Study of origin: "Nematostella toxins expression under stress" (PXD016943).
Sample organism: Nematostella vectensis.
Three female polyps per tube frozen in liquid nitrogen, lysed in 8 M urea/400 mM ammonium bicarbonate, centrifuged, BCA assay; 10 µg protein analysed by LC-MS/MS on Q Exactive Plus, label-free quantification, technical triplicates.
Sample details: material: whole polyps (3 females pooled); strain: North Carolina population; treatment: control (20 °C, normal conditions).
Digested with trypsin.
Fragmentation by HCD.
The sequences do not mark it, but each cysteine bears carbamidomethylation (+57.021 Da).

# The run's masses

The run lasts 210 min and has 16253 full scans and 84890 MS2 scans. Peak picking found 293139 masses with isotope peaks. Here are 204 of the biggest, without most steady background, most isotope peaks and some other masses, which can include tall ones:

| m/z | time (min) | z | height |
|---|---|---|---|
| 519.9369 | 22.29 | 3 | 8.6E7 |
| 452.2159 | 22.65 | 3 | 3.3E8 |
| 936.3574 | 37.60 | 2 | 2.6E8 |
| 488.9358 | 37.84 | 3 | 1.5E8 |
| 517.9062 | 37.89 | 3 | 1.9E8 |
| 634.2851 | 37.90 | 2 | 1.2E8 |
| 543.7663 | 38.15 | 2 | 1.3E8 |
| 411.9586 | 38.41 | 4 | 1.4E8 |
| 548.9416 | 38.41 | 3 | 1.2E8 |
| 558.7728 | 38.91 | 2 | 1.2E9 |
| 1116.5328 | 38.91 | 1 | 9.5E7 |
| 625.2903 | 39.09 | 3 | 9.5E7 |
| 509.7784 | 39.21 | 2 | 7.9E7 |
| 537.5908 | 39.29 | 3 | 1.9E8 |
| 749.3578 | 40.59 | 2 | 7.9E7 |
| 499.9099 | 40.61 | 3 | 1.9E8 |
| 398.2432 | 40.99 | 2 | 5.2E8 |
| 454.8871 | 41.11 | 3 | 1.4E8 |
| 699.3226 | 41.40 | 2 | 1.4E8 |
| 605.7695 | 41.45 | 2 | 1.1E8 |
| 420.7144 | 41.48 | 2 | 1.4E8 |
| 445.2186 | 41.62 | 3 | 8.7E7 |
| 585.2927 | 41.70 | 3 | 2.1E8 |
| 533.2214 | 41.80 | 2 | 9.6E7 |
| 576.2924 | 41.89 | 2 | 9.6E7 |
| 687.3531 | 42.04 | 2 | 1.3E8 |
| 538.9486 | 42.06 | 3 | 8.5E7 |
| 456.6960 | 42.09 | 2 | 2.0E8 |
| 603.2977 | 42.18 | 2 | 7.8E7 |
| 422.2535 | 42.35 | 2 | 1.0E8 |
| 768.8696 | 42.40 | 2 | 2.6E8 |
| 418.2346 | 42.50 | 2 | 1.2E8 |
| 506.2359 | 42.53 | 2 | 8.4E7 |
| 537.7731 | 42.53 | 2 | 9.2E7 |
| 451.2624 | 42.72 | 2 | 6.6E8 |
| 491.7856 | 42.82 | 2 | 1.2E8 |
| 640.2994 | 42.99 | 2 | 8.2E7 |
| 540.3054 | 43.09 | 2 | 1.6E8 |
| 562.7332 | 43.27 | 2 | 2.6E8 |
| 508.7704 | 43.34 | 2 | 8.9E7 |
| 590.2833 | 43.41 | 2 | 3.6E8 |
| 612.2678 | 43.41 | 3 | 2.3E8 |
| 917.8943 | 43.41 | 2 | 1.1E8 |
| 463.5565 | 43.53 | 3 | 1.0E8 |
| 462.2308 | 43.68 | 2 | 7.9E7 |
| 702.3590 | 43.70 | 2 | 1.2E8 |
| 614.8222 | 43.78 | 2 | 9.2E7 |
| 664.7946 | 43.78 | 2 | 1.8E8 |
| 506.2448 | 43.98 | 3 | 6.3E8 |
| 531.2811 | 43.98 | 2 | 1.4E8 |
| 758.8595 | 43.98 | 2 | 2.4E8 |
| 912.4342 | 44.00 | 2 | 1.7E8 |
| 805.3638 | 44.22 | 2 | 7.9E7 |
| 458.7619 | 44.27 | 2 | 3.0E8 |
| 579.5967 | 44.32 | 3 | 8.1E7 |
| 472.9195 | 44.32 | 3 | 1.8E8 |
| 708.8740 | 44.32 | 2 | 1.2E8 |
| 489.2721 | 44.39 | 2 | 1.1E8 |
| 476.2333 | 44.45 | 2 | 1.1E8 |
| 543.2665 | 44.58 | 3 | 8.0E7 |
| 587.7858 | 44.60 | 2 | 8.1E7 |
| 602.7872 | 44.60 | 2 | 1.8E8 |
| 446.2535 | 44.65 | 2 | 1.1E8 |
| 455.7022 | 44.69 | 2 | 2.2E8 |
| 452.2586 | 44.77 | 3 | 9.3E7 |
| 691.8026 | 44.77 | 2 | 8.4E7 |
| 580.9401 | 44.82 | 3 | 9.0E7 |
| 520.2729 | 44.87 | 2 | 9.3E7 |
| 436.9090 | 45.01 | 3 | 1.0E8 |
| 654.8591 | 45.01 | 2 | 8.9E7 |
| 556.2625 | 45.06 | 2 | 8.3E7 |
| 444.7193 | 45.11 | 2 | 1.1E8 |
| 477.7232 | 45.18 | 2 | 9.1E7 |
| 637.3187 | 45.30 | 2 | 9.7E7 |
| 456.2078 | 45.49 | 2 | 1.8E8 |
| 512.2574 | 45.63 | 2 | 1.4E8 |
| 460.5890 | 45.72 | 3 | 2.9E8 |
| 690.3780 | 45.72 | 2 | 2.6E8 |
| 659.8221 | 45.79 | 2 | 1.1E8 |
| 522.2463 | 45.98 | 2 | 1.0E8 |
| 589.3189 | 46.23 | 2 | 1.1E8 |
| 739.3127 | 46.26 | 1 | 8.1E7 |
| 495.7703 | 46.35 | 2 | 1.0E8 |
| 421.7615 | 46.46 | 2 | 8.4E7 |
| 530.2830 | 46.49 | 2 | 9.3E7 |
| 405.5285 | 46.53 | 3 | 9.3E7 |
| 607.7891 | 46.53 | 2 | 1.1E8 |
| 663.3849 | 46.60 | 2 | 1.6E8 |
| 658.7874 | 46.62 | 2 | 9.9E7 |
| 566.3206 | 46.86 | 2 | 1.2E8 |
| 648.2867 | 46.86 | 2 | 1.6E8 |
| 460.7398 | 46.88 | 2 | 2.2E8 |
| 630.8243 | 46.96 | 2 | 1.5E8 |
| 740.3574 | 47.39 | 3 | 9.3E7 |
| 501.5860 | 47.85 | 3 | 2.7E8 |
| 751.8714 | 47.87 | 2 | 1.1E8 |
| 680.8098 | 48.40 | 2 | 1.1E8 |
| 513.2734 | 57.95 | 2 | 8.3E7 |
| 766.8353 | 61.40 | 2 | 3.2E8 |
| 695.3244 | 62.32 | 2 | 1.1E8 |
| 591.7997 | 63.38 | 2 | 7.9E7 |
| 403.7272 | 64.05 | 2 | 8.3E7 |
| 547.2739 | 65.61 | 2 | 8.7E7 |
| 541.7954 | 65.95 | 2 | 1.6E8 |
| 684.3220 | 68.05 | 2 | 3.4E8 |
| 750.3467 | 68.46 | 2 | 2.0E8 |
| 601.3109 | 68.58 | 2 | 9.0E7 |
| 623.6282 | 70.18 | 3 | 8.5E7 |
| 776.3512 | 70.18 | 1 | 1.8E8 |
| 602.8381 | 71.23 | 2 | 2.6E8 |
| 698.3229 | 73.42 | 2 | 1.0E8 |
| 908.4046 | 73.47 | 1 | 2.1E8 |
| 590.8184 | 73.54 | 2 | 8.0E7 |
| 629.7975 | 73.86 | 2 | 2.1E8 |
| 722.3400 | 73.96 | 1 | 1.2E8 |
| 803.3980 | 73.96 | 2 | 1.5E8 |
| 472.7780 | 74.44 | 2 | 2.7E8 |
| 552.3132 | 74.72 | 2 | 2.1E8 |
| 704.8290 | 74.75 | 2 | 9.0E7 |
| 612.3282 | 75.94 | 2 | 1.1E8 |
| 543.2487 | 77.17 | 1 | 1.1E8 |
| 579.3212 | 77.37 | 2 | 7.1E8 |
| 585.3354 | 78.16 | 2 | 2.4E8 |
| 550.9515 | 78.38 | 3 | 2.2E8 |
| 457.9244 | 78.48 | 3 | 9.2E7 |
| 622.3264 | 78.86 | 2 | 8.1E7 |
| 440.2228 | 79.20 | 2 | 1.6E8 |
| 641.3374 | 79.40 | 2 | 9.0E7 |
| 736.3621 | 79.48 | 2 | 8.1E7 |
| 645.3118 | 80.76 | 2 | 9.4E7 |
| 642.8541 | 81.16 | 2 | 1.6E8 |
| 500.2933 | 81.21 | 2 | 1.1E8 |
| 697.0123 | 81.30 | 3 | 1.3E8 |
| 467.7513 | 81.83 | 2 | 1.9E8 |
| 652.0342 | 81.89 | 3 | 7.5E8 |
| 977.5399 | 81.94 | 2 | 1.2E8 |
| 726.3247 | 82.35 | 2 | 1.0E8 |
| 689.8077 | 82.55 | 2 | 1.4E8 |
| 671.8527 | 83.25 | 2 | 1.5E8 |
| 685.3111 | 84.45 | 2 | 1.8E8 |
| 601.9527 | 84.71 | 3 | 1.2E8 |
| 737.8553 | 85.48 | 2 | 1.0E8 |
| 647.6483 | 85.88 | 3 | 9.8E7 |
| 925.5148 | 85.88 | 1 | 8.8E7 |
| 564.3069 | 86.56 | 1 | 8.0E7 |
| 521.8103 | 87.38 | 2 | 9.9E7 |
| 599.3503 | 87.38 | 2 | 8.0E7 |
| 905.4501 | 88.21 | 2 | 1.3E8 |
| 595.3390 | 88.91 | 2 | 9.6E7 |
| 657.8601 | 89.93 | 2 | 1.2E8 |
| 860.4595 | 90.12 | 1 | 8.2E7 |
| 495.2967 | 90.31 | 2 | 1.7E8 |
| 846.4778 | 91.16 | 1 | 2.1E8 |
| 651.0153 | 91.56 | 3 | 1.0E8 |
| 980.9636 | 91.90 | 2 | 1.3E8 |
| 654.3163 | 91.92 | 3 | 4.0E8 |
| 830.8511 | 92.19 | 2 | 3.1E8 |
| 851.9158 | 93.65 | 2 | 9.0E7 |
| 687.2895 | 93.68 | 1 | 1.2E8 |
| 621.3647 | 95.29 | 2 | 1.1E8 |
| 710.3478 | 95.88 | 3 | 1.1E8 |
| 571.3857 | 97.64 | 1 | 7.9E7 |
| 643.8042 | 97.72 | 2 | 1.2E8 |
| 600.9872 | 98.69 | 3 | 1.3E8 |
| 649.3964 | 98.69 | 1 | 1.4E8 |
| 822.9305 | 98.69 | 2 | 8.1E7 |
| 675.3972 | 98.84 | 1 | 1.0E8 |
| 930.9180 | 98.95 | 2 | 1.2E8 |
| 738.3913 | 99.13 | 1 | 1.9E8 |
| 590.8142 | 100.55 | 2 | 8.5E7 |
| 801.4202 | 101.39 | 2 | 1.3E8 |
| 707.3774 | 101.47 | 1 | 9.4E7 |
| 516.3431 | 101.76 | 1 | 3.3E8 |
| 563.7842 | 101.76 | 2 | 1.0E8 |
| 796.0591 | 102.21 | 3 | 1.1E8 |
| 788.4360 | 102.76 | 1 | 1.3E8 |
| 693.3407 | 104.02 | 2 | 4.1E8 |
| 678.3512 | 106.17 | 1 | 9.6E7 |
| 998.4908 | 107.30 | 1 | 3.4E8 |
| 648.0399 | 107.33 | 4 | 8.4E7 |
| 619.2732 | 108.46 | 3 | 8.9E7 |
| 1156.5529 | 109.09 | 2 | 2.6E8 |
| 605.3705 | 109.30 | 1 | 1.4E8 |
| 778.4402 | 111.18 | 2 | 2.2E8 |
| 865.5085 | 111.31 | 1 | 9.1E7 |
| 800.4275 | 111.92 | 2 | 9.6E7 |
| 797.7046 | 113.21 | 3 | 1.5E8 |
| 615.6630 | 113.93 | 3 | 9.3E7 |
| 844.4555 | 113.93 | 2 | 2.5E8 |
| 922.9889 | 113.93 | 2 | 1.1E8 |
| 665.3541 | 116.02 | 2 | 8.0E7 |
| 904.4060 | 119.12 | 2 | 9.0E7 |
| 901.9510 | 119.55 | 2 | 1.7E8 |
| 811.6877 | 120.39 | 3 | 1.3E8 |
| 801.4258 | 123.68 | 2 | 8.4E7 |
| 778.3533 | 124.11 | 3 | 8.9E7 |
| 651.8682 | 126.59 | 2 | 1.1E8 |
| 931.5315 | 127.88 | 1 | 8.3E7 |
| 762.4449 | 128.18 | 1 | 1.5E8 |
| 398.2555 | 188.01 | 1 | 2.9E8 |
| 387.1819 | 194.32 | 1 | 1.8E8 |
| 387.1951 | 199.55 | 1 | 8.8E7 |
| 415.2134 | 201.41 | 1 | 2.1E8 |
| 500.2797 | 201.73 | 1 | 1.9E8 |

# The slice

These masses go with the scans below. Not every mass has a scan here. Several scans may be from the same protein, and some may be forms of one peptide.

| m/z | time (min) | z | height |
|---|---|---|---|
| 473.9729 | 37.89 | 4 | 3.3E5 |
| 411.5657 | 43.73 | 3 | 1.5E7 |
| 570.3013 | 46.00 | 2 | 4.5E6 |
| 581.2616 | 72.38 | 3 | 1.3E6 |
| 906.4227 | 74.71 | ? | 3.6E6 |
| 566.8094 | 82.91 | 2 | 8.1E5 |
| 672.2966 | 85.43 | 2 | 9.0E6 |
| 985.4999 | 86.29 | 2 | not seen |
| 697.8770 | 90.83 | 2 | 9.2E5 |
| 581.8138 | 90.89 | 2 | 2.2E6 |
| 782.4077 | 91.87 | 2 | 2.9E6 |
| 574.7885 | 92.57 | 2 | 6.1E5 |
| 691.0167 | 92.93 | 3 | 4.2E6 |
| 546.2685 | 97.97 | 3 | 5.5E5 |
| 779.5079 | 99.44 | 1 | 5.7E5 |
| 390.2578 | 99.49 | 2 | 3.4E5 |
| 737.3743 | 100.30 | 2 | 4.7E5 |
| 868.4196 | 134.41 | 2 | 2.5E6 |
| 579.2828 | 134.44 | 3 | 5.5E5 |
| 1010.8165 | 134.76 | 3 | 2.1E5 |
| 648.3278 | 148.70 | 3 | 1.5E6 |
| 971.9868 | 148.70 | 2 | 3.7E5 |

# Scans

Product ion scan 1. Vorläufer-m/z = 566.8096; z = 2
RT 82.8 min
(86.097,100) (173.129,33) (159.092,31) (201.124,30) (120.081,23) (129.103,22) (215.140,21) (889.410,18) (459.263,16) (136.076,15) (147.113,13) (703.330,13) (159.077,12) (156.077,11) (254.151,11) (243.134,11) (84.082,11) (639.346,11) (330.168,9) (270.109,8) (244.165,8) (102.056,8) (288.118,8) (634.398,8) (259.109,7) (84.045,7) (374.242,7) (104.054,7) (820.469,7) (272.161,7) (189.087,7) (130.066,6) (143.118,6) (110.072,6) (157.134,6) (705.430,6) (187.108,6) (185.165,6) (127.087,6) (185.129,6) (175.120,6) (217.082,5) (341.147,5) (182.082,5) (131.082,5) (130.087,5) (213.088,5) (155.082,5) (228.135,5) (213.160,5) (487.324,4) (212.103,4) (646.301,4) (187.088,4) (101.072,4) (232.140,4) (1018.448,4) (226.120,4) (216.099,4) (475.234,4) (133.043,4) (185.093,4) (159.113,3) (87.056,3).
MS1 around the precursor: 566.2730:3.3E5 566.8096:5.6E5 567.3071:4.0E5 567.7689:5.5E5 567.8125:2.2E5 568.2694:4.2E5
Fragment ions: y1 +K = 147.113, y3 +NI = 374.242, y4 +I = 487.324, y5 +F = 634.398, y6 +A = 705.430, y7 +D = 820.469, y8++ +P = 459.263, b2 +TG = 159.077, b3 +G = 216.099, y1-H2O = 129.103, y1-NH3 = 130.087, a2 = 131.082, GGP internal = 212.103, GPD internal = 270.109, GPDA internal = 341.147, imm. K-NH3 = 84.082, imm. L/I = 86.097, imm. N = 87.056, imm. F = 120.081
First choice: TGGPDAFINIK 99%
Protein: Parkin coregulated gene protein homolog (NEMVEDRAFT_v1g182272, A7RV02)

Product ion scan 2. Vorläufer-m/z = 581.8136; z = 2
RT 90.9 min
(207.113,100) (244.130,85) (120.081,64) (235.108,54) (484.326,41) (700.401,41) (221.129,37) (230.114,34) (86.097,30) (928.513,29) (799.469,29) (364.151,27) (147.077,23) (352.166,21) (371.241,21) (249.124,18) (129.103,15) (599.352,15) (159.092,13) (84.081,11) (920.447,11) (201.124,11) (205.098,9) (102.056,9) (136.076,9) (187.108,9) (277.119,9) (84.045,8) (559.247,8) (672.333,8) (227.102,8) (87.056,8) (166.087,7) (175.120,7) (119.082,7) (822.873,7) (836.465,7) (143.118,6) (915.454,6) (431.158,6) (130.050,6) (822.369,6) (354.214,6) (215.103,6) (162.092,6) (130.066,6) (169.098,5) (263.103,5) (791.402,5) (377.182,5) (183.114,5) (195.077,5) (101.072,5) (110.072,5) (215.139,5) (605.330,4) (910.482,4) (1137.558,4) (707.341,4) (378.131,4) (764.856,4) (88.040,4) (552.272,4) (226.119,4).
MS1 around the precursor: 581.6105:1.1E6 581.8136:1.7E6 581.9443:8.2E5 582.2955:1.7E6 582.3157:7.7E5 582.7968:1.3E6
Fragment ions: y1 +R = 175.120, y3 +PV = 371.241, y4 +L = 484.326, y5 +D = 599.352, y6 +T = 700.401, y7 +V = 799.469, y8 +E = 928.513, b2 +SF = 235.108, b3 +E = 364.151, y3-NH3 = 354.214, a2 = 207.113, VT-H2O internal = 183.114, VT internal = 201.124, FE-CO internal = 249.124, FE internal = 277.119, imm. E-H2O = 84.045, imm. L/I = 86.097, imm. D = 88.040, imm. E = 102.056, imm. F = 120.081
First choice: SFEVTDLPVR 99%
Protein: Coatomer subunit beta' (NEMVEDRAFT_v1g239070, A7RL77)

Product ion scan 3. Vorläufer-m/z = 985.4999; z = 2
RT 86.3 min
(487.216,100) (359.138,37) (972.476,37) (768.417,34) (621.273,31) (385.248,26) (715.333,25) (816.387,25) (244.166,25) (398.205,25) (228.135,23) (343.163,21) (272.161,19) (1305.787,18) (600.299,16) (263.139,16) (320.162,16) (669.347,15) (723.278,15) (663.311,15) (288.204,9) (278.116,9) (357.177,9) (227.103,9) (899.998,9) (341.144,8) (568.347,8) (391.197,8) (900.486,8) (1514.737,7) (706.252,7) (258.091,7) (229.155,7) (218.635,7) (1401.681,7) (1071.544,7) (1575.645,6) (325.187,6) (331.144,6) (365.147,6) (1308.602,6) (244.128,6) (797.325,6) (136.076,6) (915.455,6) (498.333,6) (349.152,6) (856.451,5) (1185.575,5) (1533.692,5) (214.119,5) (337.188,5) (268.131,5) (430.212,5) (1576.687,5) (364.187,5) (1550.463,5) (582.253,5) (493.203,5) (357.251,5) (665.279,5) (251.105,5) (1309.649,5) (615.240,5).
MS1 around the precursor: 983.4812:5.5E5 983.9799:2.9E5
Fragment ions: y6 = 715.333, y7 +T = 816.387, y8 +V = 915.455, y9 +G = 972.476, y10 +V = 1071.544, y11 +N = 1185.575, y13 +DT = 1401.681, y14 +L = 1514.737, b2 +VN = 214.119, b3 +E = 343.163
First choice: VNEILDTNVGVTPAENER 99%
Protein: Uncharacterized protein (NEMVEDRAFT_v1g119814, A7SIM9)

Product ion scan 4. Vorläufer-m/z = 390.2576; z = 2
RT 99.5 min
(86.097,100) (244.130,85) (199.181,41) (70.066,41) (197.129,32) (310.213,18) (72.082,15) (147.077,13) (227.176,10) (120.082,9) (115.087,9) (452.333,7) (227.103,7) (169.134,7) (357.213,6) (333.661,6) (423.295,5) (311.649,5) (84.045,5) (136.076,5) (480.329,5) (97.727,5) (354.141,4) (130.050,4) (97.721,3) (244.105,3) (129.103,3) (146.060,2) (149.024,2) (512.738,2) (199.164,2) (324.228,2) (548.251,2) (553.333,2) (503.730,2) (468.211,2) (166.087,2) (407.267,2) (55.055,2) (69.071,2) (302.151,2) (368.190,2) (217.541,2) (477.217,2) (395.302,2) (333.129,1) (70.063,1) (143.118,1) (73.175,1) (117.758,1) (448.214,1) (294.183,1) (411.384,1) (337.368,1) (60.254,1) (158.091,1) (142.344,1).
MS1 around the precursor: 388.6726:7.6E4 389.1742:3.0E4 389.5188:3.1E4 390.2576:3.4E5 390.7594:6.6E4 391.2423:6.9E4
Fragment ions: y1 +Q = 147.077, y2 +P = 244.130, y3 +I = 357.213, y5 +PV = 553.333, b2 +IL = 227.176, b3 +P = 324.228, b4 +V = 423.295, y1-NH3 = 130.050, y2-NH3 = 227.103, a2 = 199.181, a4 = 395.302, PV-CO internal = 169.134, PV internal = 197.129, LPV internal = 310.213, PVIP internal = 407.267, imm. P = 70.066, imm. V = 72.082, imm. Q-NH3 = 84.045, imm. L/I = 86.097
First choice: ILPVIPQ 90%
Protein: Parkin coregulated gene protein homolog (NEMVEDRAFT_v1g182272, A7RV02)

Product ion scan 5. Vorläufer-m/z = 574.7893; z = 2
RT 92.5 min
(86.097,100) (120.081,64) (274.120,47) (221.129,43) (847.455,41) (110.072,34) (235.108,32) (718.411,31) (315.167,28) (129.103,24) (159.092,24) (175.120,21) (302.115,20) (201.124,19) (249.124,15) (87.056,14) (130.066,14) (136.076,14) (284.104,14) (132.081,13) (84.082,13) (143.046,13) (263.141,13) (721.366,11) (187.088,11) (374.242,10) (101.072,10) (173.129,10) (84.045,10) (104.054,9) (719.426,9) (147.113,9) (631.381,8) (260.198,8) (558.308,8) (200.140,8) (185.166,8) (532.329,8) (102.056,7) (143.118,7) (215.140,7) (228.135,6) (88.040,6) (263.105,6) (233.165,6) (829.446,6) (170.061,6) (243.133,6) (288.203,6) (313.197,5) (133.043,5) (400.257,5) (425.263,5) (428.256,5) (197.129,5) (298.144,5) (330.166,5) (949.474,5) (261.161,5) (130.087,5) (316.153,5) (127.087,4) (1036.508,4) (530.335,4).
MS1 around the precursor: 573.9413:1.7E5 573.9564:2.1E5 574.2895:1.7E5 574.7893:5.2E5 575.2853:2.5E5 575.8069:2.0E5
Fragment ions: y1 +R = 175.120, y2 +I = 288.203, y4 +EL = 530.335, y5 +T = 631.381, y6 +S = 718.411, y7 +E = 847.455, b2 +DW = 302.115, y7-H2O = 829.446, b2-H2O = 284.104, a1 = 88.040, a2 = 274.120, imm. E-H2O = 84.045, imm. L/I = 86.097, imm. E = 102.056, imm. W = 159.092
First choice: DWESTELIR 99%
Protein: Coatomer subunit beta' (NEMVEDRAFT_v1g239070, A7RL77)

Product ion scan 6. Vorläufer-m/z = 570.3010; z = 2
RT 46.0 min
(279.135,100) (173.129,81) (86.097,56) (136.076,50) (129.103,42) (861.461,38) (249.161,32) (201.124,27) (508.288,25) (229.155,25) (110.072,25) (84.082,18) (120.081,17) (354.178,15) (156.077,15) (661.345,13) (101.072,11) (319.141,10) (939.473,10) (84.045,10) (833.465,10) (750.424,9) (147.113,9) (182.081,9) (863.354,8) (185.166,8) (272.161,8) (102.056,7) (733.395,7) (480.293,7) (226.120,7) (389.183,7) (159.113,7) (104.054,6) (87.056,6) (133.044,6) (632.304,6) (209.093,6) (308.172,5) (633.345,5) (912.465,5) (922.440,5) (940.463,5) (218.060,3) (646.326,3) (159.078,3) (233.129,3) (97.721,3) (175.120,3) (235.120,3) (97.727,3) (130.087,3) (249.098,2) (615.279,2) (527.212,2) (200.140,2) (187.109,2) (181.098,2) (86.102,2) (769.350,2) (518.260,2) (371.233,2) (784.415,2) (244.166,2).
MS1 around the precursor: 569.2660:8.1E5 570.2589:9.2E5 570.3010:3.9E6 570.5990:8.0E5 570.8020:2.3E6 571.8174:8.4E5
Fragment ions: y1 +Y = 182.081, y2 +P = 279.135, y5 +PQQ = 632.304, y8 +AVH = 939.473, b2 +SI = 201.124, b3 +A = 272.161, b4 +V = 371.233, b5 +H = 508.288, b7 +PQ = 733.395, b8 +Q = 861.461, y3-H2O = 389.183, y5-NH3 = 615.279, y8-NH3 = 922.440, a2 = 173.129, a3 = 244.166, a5 = 480.293, a8 = 833.465, PQ internal = 226.120, HP internal = 235.120, AVH internal = 308.172, PQQ internal = 354.178, imm. Q-NH3 = 84.045, imm. L/I = 86.097, imm. Q = 101.072, imm. H = 110.072, imm. Y = 136.076
First choice: SIAVHPQQPY 99%
Protein: Coatomer subunit beta' (NEMVEDRAFT_v1g239070, A7RL77)

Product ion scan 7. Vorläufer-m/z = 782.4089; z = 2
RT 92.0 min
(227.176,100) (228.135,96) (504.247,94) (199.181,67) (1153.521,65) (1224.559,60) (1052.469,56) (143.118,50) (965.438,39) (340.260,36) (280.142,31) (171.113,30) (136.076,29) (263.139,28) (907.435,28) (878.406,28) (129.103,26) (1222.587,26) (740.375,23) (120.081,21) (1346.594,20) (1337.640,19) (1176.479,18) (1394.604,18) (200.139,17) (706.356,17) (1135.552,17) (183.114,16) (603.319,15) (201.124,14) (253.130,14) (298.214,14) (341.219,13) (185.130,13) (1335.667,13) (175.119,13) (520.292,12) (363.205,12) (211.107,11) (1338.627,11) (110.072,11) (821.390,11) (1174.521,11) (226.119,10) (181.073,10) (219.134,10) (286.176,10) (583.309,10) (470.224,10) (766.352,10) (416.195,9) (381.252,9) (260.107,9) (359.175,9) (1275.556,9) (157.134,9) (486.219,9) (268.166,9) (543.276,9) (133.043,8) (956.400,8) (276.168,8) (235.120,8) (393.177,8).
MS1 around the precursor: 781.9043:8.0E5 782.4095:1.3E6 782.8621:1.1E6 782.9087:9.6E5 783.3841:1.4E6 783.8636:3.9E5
Fragment ions: y1 +R = 175.119, y2 +T = 276.168, y4 +MI = 520.292, y6 +AD = 706.356, y7 +D = 821.390, y8 +G = 878.406, y9 +S = 965.438, y10 +S = 1052.469, y11 +T = 1153.521, y12 +A = 1224.559, y13 +L = 1337.640, b2 +LL = 227.176, b3 +L = 340.260, a2 = 199.181, LAT-H2O internal = 268.166, LAT internal = 286.176, LLA internal = 298.214
First choice: LLLATSSGDADMITR 99%
Protein: Coatomer subunit beta' (NEMVEDRAFT_v1g239070, A7RL77)

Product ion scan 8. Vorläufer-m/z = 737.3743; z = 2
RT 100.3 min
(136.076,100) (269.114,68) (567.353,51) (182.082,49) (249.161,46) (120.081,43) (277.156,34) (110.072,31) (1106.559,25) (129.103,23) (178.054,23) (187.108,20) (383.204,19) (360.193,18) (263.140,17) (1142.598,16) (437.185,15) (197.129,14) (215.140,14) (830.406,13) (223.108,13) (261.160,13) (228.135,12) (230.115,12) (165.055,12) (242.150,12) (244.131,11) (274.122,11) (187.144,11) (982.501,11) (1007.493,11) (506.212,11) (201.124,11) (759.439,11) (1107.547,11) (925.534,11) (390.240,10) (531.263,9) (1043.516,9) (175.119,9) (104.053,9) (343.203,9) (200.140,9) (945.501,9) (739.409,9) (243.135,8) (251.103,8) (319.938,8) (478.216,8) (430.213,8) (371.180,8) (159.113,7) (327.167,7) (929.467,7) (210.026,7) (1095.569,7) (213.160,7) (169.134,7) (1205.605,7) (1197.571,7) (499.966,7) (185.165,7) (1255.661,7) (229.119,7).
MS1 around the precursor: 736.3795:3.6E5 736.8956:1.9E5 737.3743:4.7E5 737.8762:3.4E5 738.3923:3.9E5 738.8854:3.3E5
Fragment ions: y1 +Y = 182.082, y2 +S = 269.114, b2 +LY = 277.156, b3 +L = 390.240, b9 = 1007.493, b10 +V = 1106.559, y2-H2O = 251.103, a2 = 249.161, imm. M = 104.053, imm. Y = 136.076
First choice: LYLADKDMGVVSY 99%
Protein: Coatomer subunit beta' (NEMVEDRAFT_v1g239070, A7RL77)

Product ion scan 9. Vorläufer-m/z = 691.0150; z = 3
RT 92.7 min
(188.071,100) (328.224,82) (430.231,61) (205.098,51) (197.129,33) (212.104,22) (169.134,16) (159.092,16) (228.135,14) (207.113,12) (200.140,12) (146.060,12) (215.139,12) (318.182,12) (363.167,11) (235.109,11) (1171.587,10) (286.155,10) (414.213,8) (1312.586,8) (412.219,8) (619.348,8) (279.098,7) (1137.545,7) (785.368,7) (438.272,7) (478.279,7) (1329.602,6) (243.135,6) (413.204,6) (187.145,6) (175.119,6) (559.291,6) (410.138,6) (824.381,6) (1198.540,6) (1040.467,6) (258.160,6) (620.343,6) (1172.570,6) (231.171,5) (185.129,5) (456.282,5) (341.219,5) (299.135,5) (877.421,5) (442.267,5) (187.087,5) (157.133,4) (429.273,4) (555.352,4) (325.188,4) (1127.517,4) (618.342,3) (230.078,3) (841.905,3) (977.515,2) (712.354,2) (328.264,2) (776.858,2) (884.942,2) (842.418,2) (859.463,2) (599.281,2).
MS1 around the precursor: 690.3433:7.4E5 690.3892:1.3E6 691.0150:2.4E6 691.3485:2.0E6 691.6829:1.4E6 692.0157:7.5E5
Fragment ions: y3++ +HEK = 207.113, y5 +EG = 599.281, y6 +L = 712.354, y10 = 1171.587, b2 +VW = 286.155, b3 +Q = 414.213, y16-NH3++ = 884.942, a2 = 258.160, imm. W = 159.092
First choice: VWQLGSQTPNFTLEGHEK 90%
Protein: Coatomer subunit beta' (NEMVEDRAFT_v1g239070, A7RL77)

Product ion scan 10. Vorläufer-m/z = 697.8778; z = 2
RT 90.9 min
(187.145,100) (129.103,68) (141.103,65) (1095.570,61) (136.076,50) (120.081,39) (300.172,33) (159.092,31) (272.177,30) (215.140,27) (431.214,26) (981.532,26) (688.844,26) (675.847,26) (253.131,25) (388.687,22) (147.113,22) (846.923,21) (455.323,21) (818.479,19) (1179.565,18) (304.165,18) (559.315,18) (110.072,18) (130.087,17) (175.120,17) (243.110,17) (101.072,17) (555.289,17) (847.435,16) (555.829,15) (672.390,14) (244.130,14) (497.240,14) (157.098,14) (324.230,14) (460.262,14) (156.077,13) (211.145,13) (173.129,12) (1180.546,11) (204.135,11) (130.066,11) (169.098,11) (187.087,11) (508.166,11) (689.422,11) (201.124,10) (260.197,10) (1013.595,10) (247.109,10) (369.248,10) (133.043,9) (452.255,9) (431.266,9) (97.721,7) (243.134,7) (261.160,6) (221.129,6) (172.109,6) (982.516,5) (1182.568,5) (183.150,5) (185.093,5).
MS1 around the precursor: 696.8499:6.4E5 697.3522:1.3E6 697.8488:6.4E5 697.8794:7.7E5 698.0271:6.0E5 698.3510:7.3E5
Fragment ions: y1 +K = 147.113, y2 +I = 260.197, y6 = 689.422, y8 +YE = 981.532, y9 +N = 1095.570, b2 +IW = 300.172, y1-H2O = 129.103, y1-NH3 = 130.087, y6-NH3 = 672.390, a2 = 272.177, imm. Q = 101.072, imm. Y = 136.076, imm. W = 159.092
First choice: IWNYESQTLIK 99%
Protein: Coatomer subunit beta' (NEMVEDRAFT_v1g239070, A7RL77)

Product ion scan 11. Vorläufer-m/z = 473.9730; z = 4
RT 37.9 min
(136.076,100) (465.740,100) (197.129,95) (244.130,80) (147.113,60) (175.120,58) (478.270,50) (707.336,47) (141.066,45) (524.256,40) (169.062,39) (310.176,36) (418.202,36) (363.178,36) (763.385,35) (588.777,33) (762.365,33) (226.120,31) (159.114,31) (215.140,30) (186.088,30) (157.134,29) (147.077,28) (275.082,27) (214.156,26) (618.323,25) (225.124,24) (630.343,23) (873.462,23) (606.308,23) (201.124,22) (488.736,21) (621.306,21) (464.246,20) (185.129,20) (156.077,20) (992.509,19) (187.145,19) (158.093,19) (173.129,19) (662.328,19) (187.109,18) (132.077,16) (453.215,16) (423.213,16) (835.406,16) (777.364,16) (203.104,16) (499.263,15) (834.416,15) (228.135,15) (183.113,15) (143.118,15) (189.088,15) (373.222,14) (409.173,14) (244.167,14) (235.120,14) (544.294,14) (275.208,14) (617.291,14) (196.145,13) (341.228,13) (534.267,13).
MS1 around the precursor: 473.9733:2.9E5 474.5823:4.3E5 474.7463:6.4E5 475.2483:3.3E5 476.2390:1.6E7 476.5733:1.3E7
Fragment ions: y1 +K = 147.113, y4 +SQH = 499.263, y5 +Y = 662.328, b2 +NC = 275.082, imm. Y = 136.076
First choice: NCNLNSGDKIDYSQHK 90%
Protein: Parkin coregulated gene protein homolog (NEMVEDRAFT_v1g182272, A7RV02)

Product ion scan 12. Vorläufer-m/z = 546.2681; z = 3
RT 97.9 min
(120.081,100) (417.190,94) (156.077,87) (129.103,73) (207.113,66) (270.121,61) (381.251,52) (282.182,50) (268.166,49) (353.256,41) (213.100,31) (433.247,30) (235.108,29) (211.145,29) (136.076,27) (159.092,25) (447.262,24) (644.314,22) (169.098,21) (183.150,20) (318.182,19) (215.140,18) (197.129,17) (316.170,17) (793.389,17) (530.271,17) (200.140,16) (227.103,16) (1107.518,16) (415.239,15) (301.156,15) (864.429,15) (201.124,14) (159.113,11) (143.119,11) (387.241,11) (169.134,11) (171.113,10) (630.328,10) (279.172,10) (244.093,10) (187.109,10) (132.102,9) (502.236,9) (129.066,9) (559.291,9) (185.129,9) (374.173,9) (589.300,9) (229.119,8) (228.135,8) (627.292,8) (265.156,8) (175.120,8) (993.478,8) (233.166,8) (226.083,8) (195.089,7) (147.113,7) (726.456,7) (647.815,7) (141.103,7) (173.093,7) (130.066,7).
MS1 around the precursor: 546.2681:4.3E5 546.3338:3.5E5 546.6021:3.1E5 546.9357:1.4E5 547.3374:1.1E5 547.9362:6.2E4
Fragment ions: y1 +H = 156.077, y2 +G = 213.100, y3 +G = 270.121, y4 +F = 417.190, y5 +I = 530.271, y6 +N = 644.314, b2 +SF = 235.108, b5 +KPE = 589.300, b7 +FG = 793.389, b8 +A = 864.429, b9 +E = 993.478, b10 +N = 1107.518, y2-H2O = 195.089, y6-NH3 = 627.292, a2 = 207.113, GA internal = 129.066, NI-CO internal = 200.140, EN-H2O internal = 226.083, PE internal = 227.103, NI internal = 228.135, EN internal = 244.093, IFG internal = 318.182, PEF internal = 374.173, imm. F = 120.081
First choice: SFKPEFGAENIFGGH 99%
Protein: Coatomer subunit beta' (NEMVEDRAFT_v1g239070, A7RL77)

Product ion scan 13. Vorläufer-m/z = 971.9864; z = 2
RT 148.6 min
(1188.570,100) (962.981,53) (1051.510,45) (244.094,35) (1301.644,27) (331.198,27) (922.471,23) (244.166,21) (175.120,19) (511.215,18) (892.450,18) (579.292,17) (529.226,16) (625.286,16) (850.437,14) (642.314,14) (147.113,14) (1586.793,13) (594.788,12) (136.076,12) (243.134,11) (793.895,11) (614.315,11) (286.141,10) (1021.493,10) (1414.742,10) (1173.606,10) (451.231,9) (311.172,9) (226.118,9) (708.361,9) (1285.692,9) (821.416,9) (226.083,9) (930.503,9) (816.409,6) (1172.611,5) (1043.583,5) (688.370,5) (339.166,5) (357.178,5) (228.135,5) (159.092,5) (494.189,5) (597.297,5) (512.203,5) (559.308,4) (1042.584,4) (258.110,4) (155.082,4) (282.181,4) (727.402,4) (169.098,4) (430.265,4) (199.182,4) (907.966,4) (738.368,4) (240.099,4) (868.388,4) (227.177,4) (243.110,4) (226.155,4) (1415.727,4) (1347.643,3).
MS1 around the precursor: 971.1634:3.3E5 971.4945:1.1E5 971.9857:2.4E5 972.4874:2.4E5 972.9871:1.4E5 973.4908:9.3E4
Fragment ions: y1 +R = 175.120, y3 +FE = 451.231, y4 +Q = 579.292, y6 +LE = 821.416, y7 +T = 922.471, y8 +E = 1051.510, y9 +H = 1188.570, y9++ = 594.788, y10 +I = 1301.644, y11 +L = 1414.742, y13 +GD = 1586.793, y13++ = 793.895, y14++ +I = 850.437, b2 +EN = 244.094, b3 +I = 357.178, b5 +GD = 529.226, b6 +L = 642.314, b8 +IH = 892.450, b9 +E = 1021.493, b2-H2O = 226.083, b3-H2O = 339.166, b5-H2O = 511.215, b5-NH3 = 512.203, b6-NH3 = 625.286, b7-NH3 = 738.368, b12-NH3 = 1347.643, a6 = 614.315, precursor-H2O++ = 962.981, LI-CO internal = 199.182, LI internal = 227.177, NI internal = 228.135, EQ-H2O internal = 240.099, LE internal = 243.134, EQ internal = 258.110, IGD internal = 286.141
First choice: ENIGDLIHETLEQFER 99%
Protein: Parkin coregulated gene protein homolog (NEMVEDRAFT_v1g182272, A7RV02)

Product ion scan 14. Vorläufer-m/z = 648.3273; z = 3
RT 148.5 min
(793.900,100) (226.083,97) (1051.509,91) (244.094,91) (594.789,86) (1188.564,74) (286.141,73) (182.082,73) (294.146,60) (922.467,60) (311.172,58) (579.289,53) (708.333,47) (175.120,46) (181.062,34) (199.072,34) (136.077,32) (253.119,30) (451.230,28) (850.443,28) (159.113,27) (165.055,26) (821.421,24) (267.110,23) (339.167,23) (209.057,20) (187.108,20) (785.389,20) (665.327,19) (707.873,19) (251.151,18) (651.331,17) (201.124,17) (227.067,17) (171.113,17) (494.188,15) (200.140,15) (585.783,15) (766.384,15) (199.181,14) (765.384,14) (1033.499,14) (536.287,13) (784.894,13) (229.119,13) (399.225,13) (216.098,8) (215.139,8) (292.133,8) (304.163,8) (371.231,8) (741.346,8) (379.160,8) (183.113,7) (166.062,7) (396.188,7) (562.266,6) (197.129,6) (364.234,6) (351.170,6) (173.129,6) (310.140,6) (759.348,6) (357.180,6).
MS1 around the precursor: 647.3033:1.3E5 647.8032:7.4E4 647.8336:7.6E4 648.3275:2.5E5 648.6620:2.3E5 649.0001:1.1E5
The same neutral mass as scan 13, in a different charge state and at about the same time. Recurring here: scan 13's y4, y6, y7, y8, y9, y9++, y13++ and y14++.
Fragment ions: y1 +R = 175.120, y2 +E = 304.163, y3 +F = 451.230, y4 +Q = 579.289, y5 +E = 708.333, y6 +L = 821.421, y7 +T = 922.467, y8 +E = 1051.509, y9 +H = 1188.564, y9++ = 594.789, y10++ +I = 651.331, y11++ +L = 707.873, y12++ +D = 765.384, y13++ +G = 793.900, y14++ +I = 850.443, b2 +EN = 244.094, b3 +I = 357.180, y4-NH3 = 562.266, y8-H2O = 1033.499, y9-H2O++ = 585.783, y13-H2O++ = 784.894, y13-NH3++ = 785.389, b2-H2O = 226.083, b2-NH3 = 227.067, b3-H2O = 339.167, b4-H2O = 396.188, a2 = 216.098, IG internal = 171.113, TL-H2O internal = 197.129, DL-CO internal = 201.124, TL internal = 215.139, DL internal = 229.119, IH internal = 251.151, HE internal = 267.110, IGD internal = 286.141, LIH internal = 364.234, IGDL internal = 399.225
First choice: ENIGDLIHETLEQFER 99%
Protein: Parkin coregulated gene protein homolog (NEMVEDRAFT_v1g182272, A7RV02)

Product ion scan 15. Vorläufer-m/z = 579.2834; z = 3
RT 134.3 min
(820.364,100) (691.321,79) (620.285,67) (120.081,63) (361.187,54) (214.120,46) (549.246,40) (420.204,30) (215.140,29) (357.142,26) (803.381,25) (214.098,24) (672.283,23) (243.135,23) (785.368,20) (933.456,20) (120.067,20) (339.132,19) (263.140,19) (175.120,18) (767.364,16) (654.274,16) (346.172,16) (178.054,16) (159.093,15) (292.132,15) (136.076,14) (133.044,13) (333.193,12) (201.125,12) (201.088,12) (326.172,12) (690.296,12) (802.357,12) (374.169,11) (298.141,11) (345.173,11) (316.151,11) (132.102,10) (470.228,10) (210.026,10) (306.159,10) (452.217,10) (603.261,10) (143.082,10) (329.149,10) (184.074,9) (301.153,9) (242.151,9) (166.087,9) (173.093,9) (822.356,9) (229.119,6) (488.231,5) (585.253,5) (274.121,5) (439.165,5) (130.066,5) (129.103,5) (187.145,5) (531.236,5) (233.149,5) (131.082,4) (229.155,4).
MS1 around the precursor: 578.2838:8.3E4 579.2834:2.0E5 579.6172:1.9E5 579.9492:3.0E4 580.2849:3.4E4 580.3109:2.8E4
Fragment ions: y1 +R = 175.120, y2 +M = 306.159, y3 +N = 420.204, y4 +E = 549.246, y5 +A = 620.285, y6 +A = 691.321, y7 +E = 820.364, y8 +I = 933.456, b5 = 488.231, b6 +D = 603.261, b7 +S = 690.296, b8 +L = 803.381, y4-H2O = 531.236, y7-H2O = 802.357, b4-H2O = 357.142, b5-H2O = 470.228, b6-H2O = 585.253, b7-H2O = 672.283, b8-H2O = 785.368, AA internal = 143.082, EA-CO internal = 173.093, TL-CO internal = 187.145, EA internal = 201.088, SL internal = 201.125, TL internal = 215.140, LD internal = 229.119, IE internal = 243.135, LDS-H2O internal = 298.141, LDS internal = 316.151
First choice: ESGTLDSLIEAAENMR 99%
Protein: Coatomer subunit beta' (NEMVEDRAFT_v1g239070, A7RL77)

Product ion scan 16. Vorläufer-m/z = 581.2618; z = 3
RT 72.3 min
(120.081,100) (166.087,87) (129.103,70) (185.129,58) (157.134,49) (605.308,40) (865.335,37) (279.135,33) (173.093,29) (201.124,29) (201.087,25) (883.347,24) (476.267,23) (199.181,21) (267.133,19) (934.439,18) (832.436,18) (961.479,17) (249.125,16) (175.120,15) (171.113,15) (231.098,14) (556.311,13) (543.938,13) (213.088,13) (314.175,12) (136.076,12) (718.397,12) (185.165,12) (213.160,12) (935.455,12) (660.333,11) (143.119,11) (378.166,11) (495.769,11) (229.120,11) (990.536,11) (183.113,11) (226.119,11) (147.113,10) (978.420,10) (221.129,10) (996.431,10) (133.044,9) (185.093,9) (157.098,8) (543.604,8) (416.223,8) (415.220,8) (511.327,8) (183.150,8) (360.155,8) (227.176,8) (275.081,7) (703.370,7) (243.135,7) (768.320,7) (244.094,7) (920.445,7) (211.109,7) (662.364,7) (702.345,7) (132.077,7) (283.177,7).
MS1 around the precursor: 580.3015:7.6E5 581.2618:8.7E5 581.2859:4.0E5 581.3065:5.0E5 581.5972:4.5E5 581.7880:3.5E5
Fragment ions: y2 +PY = 279.135, y8 = 934.439, b2 +GV = 157.098, a2 = 129.103, GGE internal = 244.094, VDY internal = 378.166, imm. F = 120.081, imm. C(cam) = 133.044, imm. Y = 136.076
First choice: GVNCVDYFHGGEKPY 25%; else another sequence or form 75%
Protein: Coatomer subunit beta' (NEMVEDRAFT_v1g239070, A7RL77), if the peptide is right

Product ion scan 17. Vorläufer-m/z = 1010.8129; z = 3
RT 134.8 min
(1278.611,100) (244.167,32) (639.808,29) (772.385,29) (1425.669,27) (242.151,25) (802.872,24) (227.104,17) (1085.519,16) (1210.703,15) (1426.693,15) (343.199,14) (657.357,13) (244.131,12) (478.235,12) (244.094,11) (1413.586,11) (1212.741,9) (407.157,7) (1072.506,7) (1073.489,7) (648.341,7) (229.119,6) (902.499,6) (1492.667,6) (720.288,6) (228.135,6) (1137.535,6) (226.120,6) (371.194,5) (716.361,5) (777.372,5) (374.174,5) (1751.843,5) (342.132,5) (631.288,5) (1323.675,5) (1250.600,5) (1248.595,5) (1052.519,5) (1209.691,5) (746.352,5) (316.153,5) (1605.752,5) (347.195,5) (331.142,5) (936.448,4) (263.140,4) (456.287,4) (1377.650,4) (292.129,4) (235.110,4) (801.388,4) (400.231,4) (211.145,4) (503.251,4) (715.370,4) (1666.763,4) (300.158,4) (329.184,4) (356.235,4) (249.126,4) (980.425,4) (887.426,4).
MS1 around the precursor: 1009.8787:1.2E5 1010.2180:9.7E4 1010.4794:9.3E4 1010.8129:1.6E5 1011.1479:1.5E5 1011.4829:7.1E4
Fragment ions: y3 +AEK = 347.195, y4 +M = 478.235, y6 +AV = 648.341, y7 +E = 777.372, y9 +FQ = 1052.519, y11 +PE = 1278.611, y11++ = 639.808, y12 +F = 1425.669, b7 = 657.357, b7++ = 329.184, b8 +D = 772.385, b11 +PSE = 1085.519, b12 +Y = 1248.595, b15++ +ENL = 802.872, b16 +F = 1751.843, b25++ = 1377.650, y8-H2O = 887.426, y11-NH3++ = 631.288, PE internal = 227.104, NL internal = 228.135, EN internal = 244.094, LAD internal = 300.158, DSL internal = 316.153, FPE internal = 374.174, YEN internal = 407.157, PSEYEN internal = 720.288
First choice: KAADSLADPSEYENLFPEFQEAVMAEK as its M+1 isotope 45%; else KAADSLADPSEYEN(deam)LFPEFQEAVMAEK 40%
A deamidated peptide is hard to tell from a heavier isotope of the unmodified one.
Protein: Coatomer subunit beta' (NEMVEDRAFT_v1g239070, A7RL77)

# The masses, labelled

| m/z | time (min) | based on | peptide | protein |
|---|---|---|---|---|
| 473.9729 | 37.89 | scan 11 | NCNLNSGDKIDYSQHK | Parkin coregulated gene protein homolog (A7RV02) |
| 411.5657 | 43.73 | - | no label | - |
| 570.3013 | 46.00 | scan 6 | SIAVHPQQPY | Coatomer subunit beta' (A7RL77) |
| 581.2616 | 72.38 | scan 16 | GVNCVDYFHGGEKPY (only a guess) | Coatomer subunit beta' (A7RL77), if the peptide is right |
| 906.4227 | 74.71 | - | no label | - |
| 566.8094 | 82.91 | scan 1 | TGGPDAFINIK | Parkin coregulated gene protein homolog (A7RV02) |
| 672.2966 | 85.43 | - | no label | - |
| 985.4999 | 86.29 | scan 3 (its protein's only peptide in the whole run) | VNEILDTNVGVTPAENER | Uncharacterized protein (A7SIM9) (rests on one peptide) |
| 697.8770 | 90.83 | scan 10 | IWNYESQTLIK | Coatomer subunit beta' (A7RL77) |
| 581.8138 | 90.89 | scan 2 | SFEVTDLPVR | Coatomer subunit beta' (A7RL77) |
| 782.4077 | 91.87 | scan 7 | LLLATSSGDADMITR | Coatomer subunit beta' (A7RL77) |
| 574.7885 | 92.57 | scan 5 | DWESTELIR | Coatomer subunit beta' (A7RL77) |
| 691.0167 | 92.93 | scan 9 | VWQLGSQTPNFTLEGHEK | Coatomer subunit beta' (A7RL77) |
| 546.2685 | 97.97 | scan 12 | SFKPEFGAENIFGGH | Coatomer subunit beta' (A7RL77) |
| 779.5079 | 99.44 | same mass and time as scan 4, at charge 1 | ILPVIPQ | Parkin coregulated gene protein homolog (A7RV02) |
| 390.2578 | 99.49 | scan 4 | ILPVIPQ | Parkin coregulated gene protein homolog (A7RV02) |
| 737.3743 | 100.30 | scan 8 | LYLADKDMGVVSY | Coatomer subunit beta' (A7RL77) |
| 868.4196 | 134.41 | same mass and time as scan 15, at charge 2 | ESGTLDSLIEAAENMR | Coatomer subunit beta' (A7RL77) |
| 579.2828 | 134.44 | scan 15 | ESGTLDSLIEAAENMR | Coatomer subunit beta' (A7RL77) |
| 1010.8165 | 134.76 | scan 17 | KAADSLADPSEYENLFPEFQEAVMAEK as its M+1 isotope (uncertain) | Coatomer subunit beta' (A7RL77) |
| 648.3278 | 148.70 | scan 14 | ENIGDLIHETLEQFER | Parkin coregulated gene protein homolog (A7RV02) |
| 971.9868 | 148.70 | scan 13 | ENIGDLIHETLEQFER | Parkin coregulated gene protein homolog (A7RV02) |

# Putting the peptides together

- Scans 1, 4, 11, 13 and 14: 4 peptides of Parkin coregulated gene protein homolog (NEMVEDRAFT_v1g182272, A7RV02). These scans cover residues 141-147, 201-216 and 218-244 of its 256 residues.
- Scans 2, 5, 6, 7, 8, 9, 10, 12, 15 and 17: 10 peptides of Coatomer subunit beta' (NEMVEDRAFT_v1g239070, A7RL77). These scans cover residues 41-61, 104-113, 169-186, 422-436, 450-458, 572-584, 699-713, 782-808 and 843-858 of its 966 residues. Scan 16 may belong here too.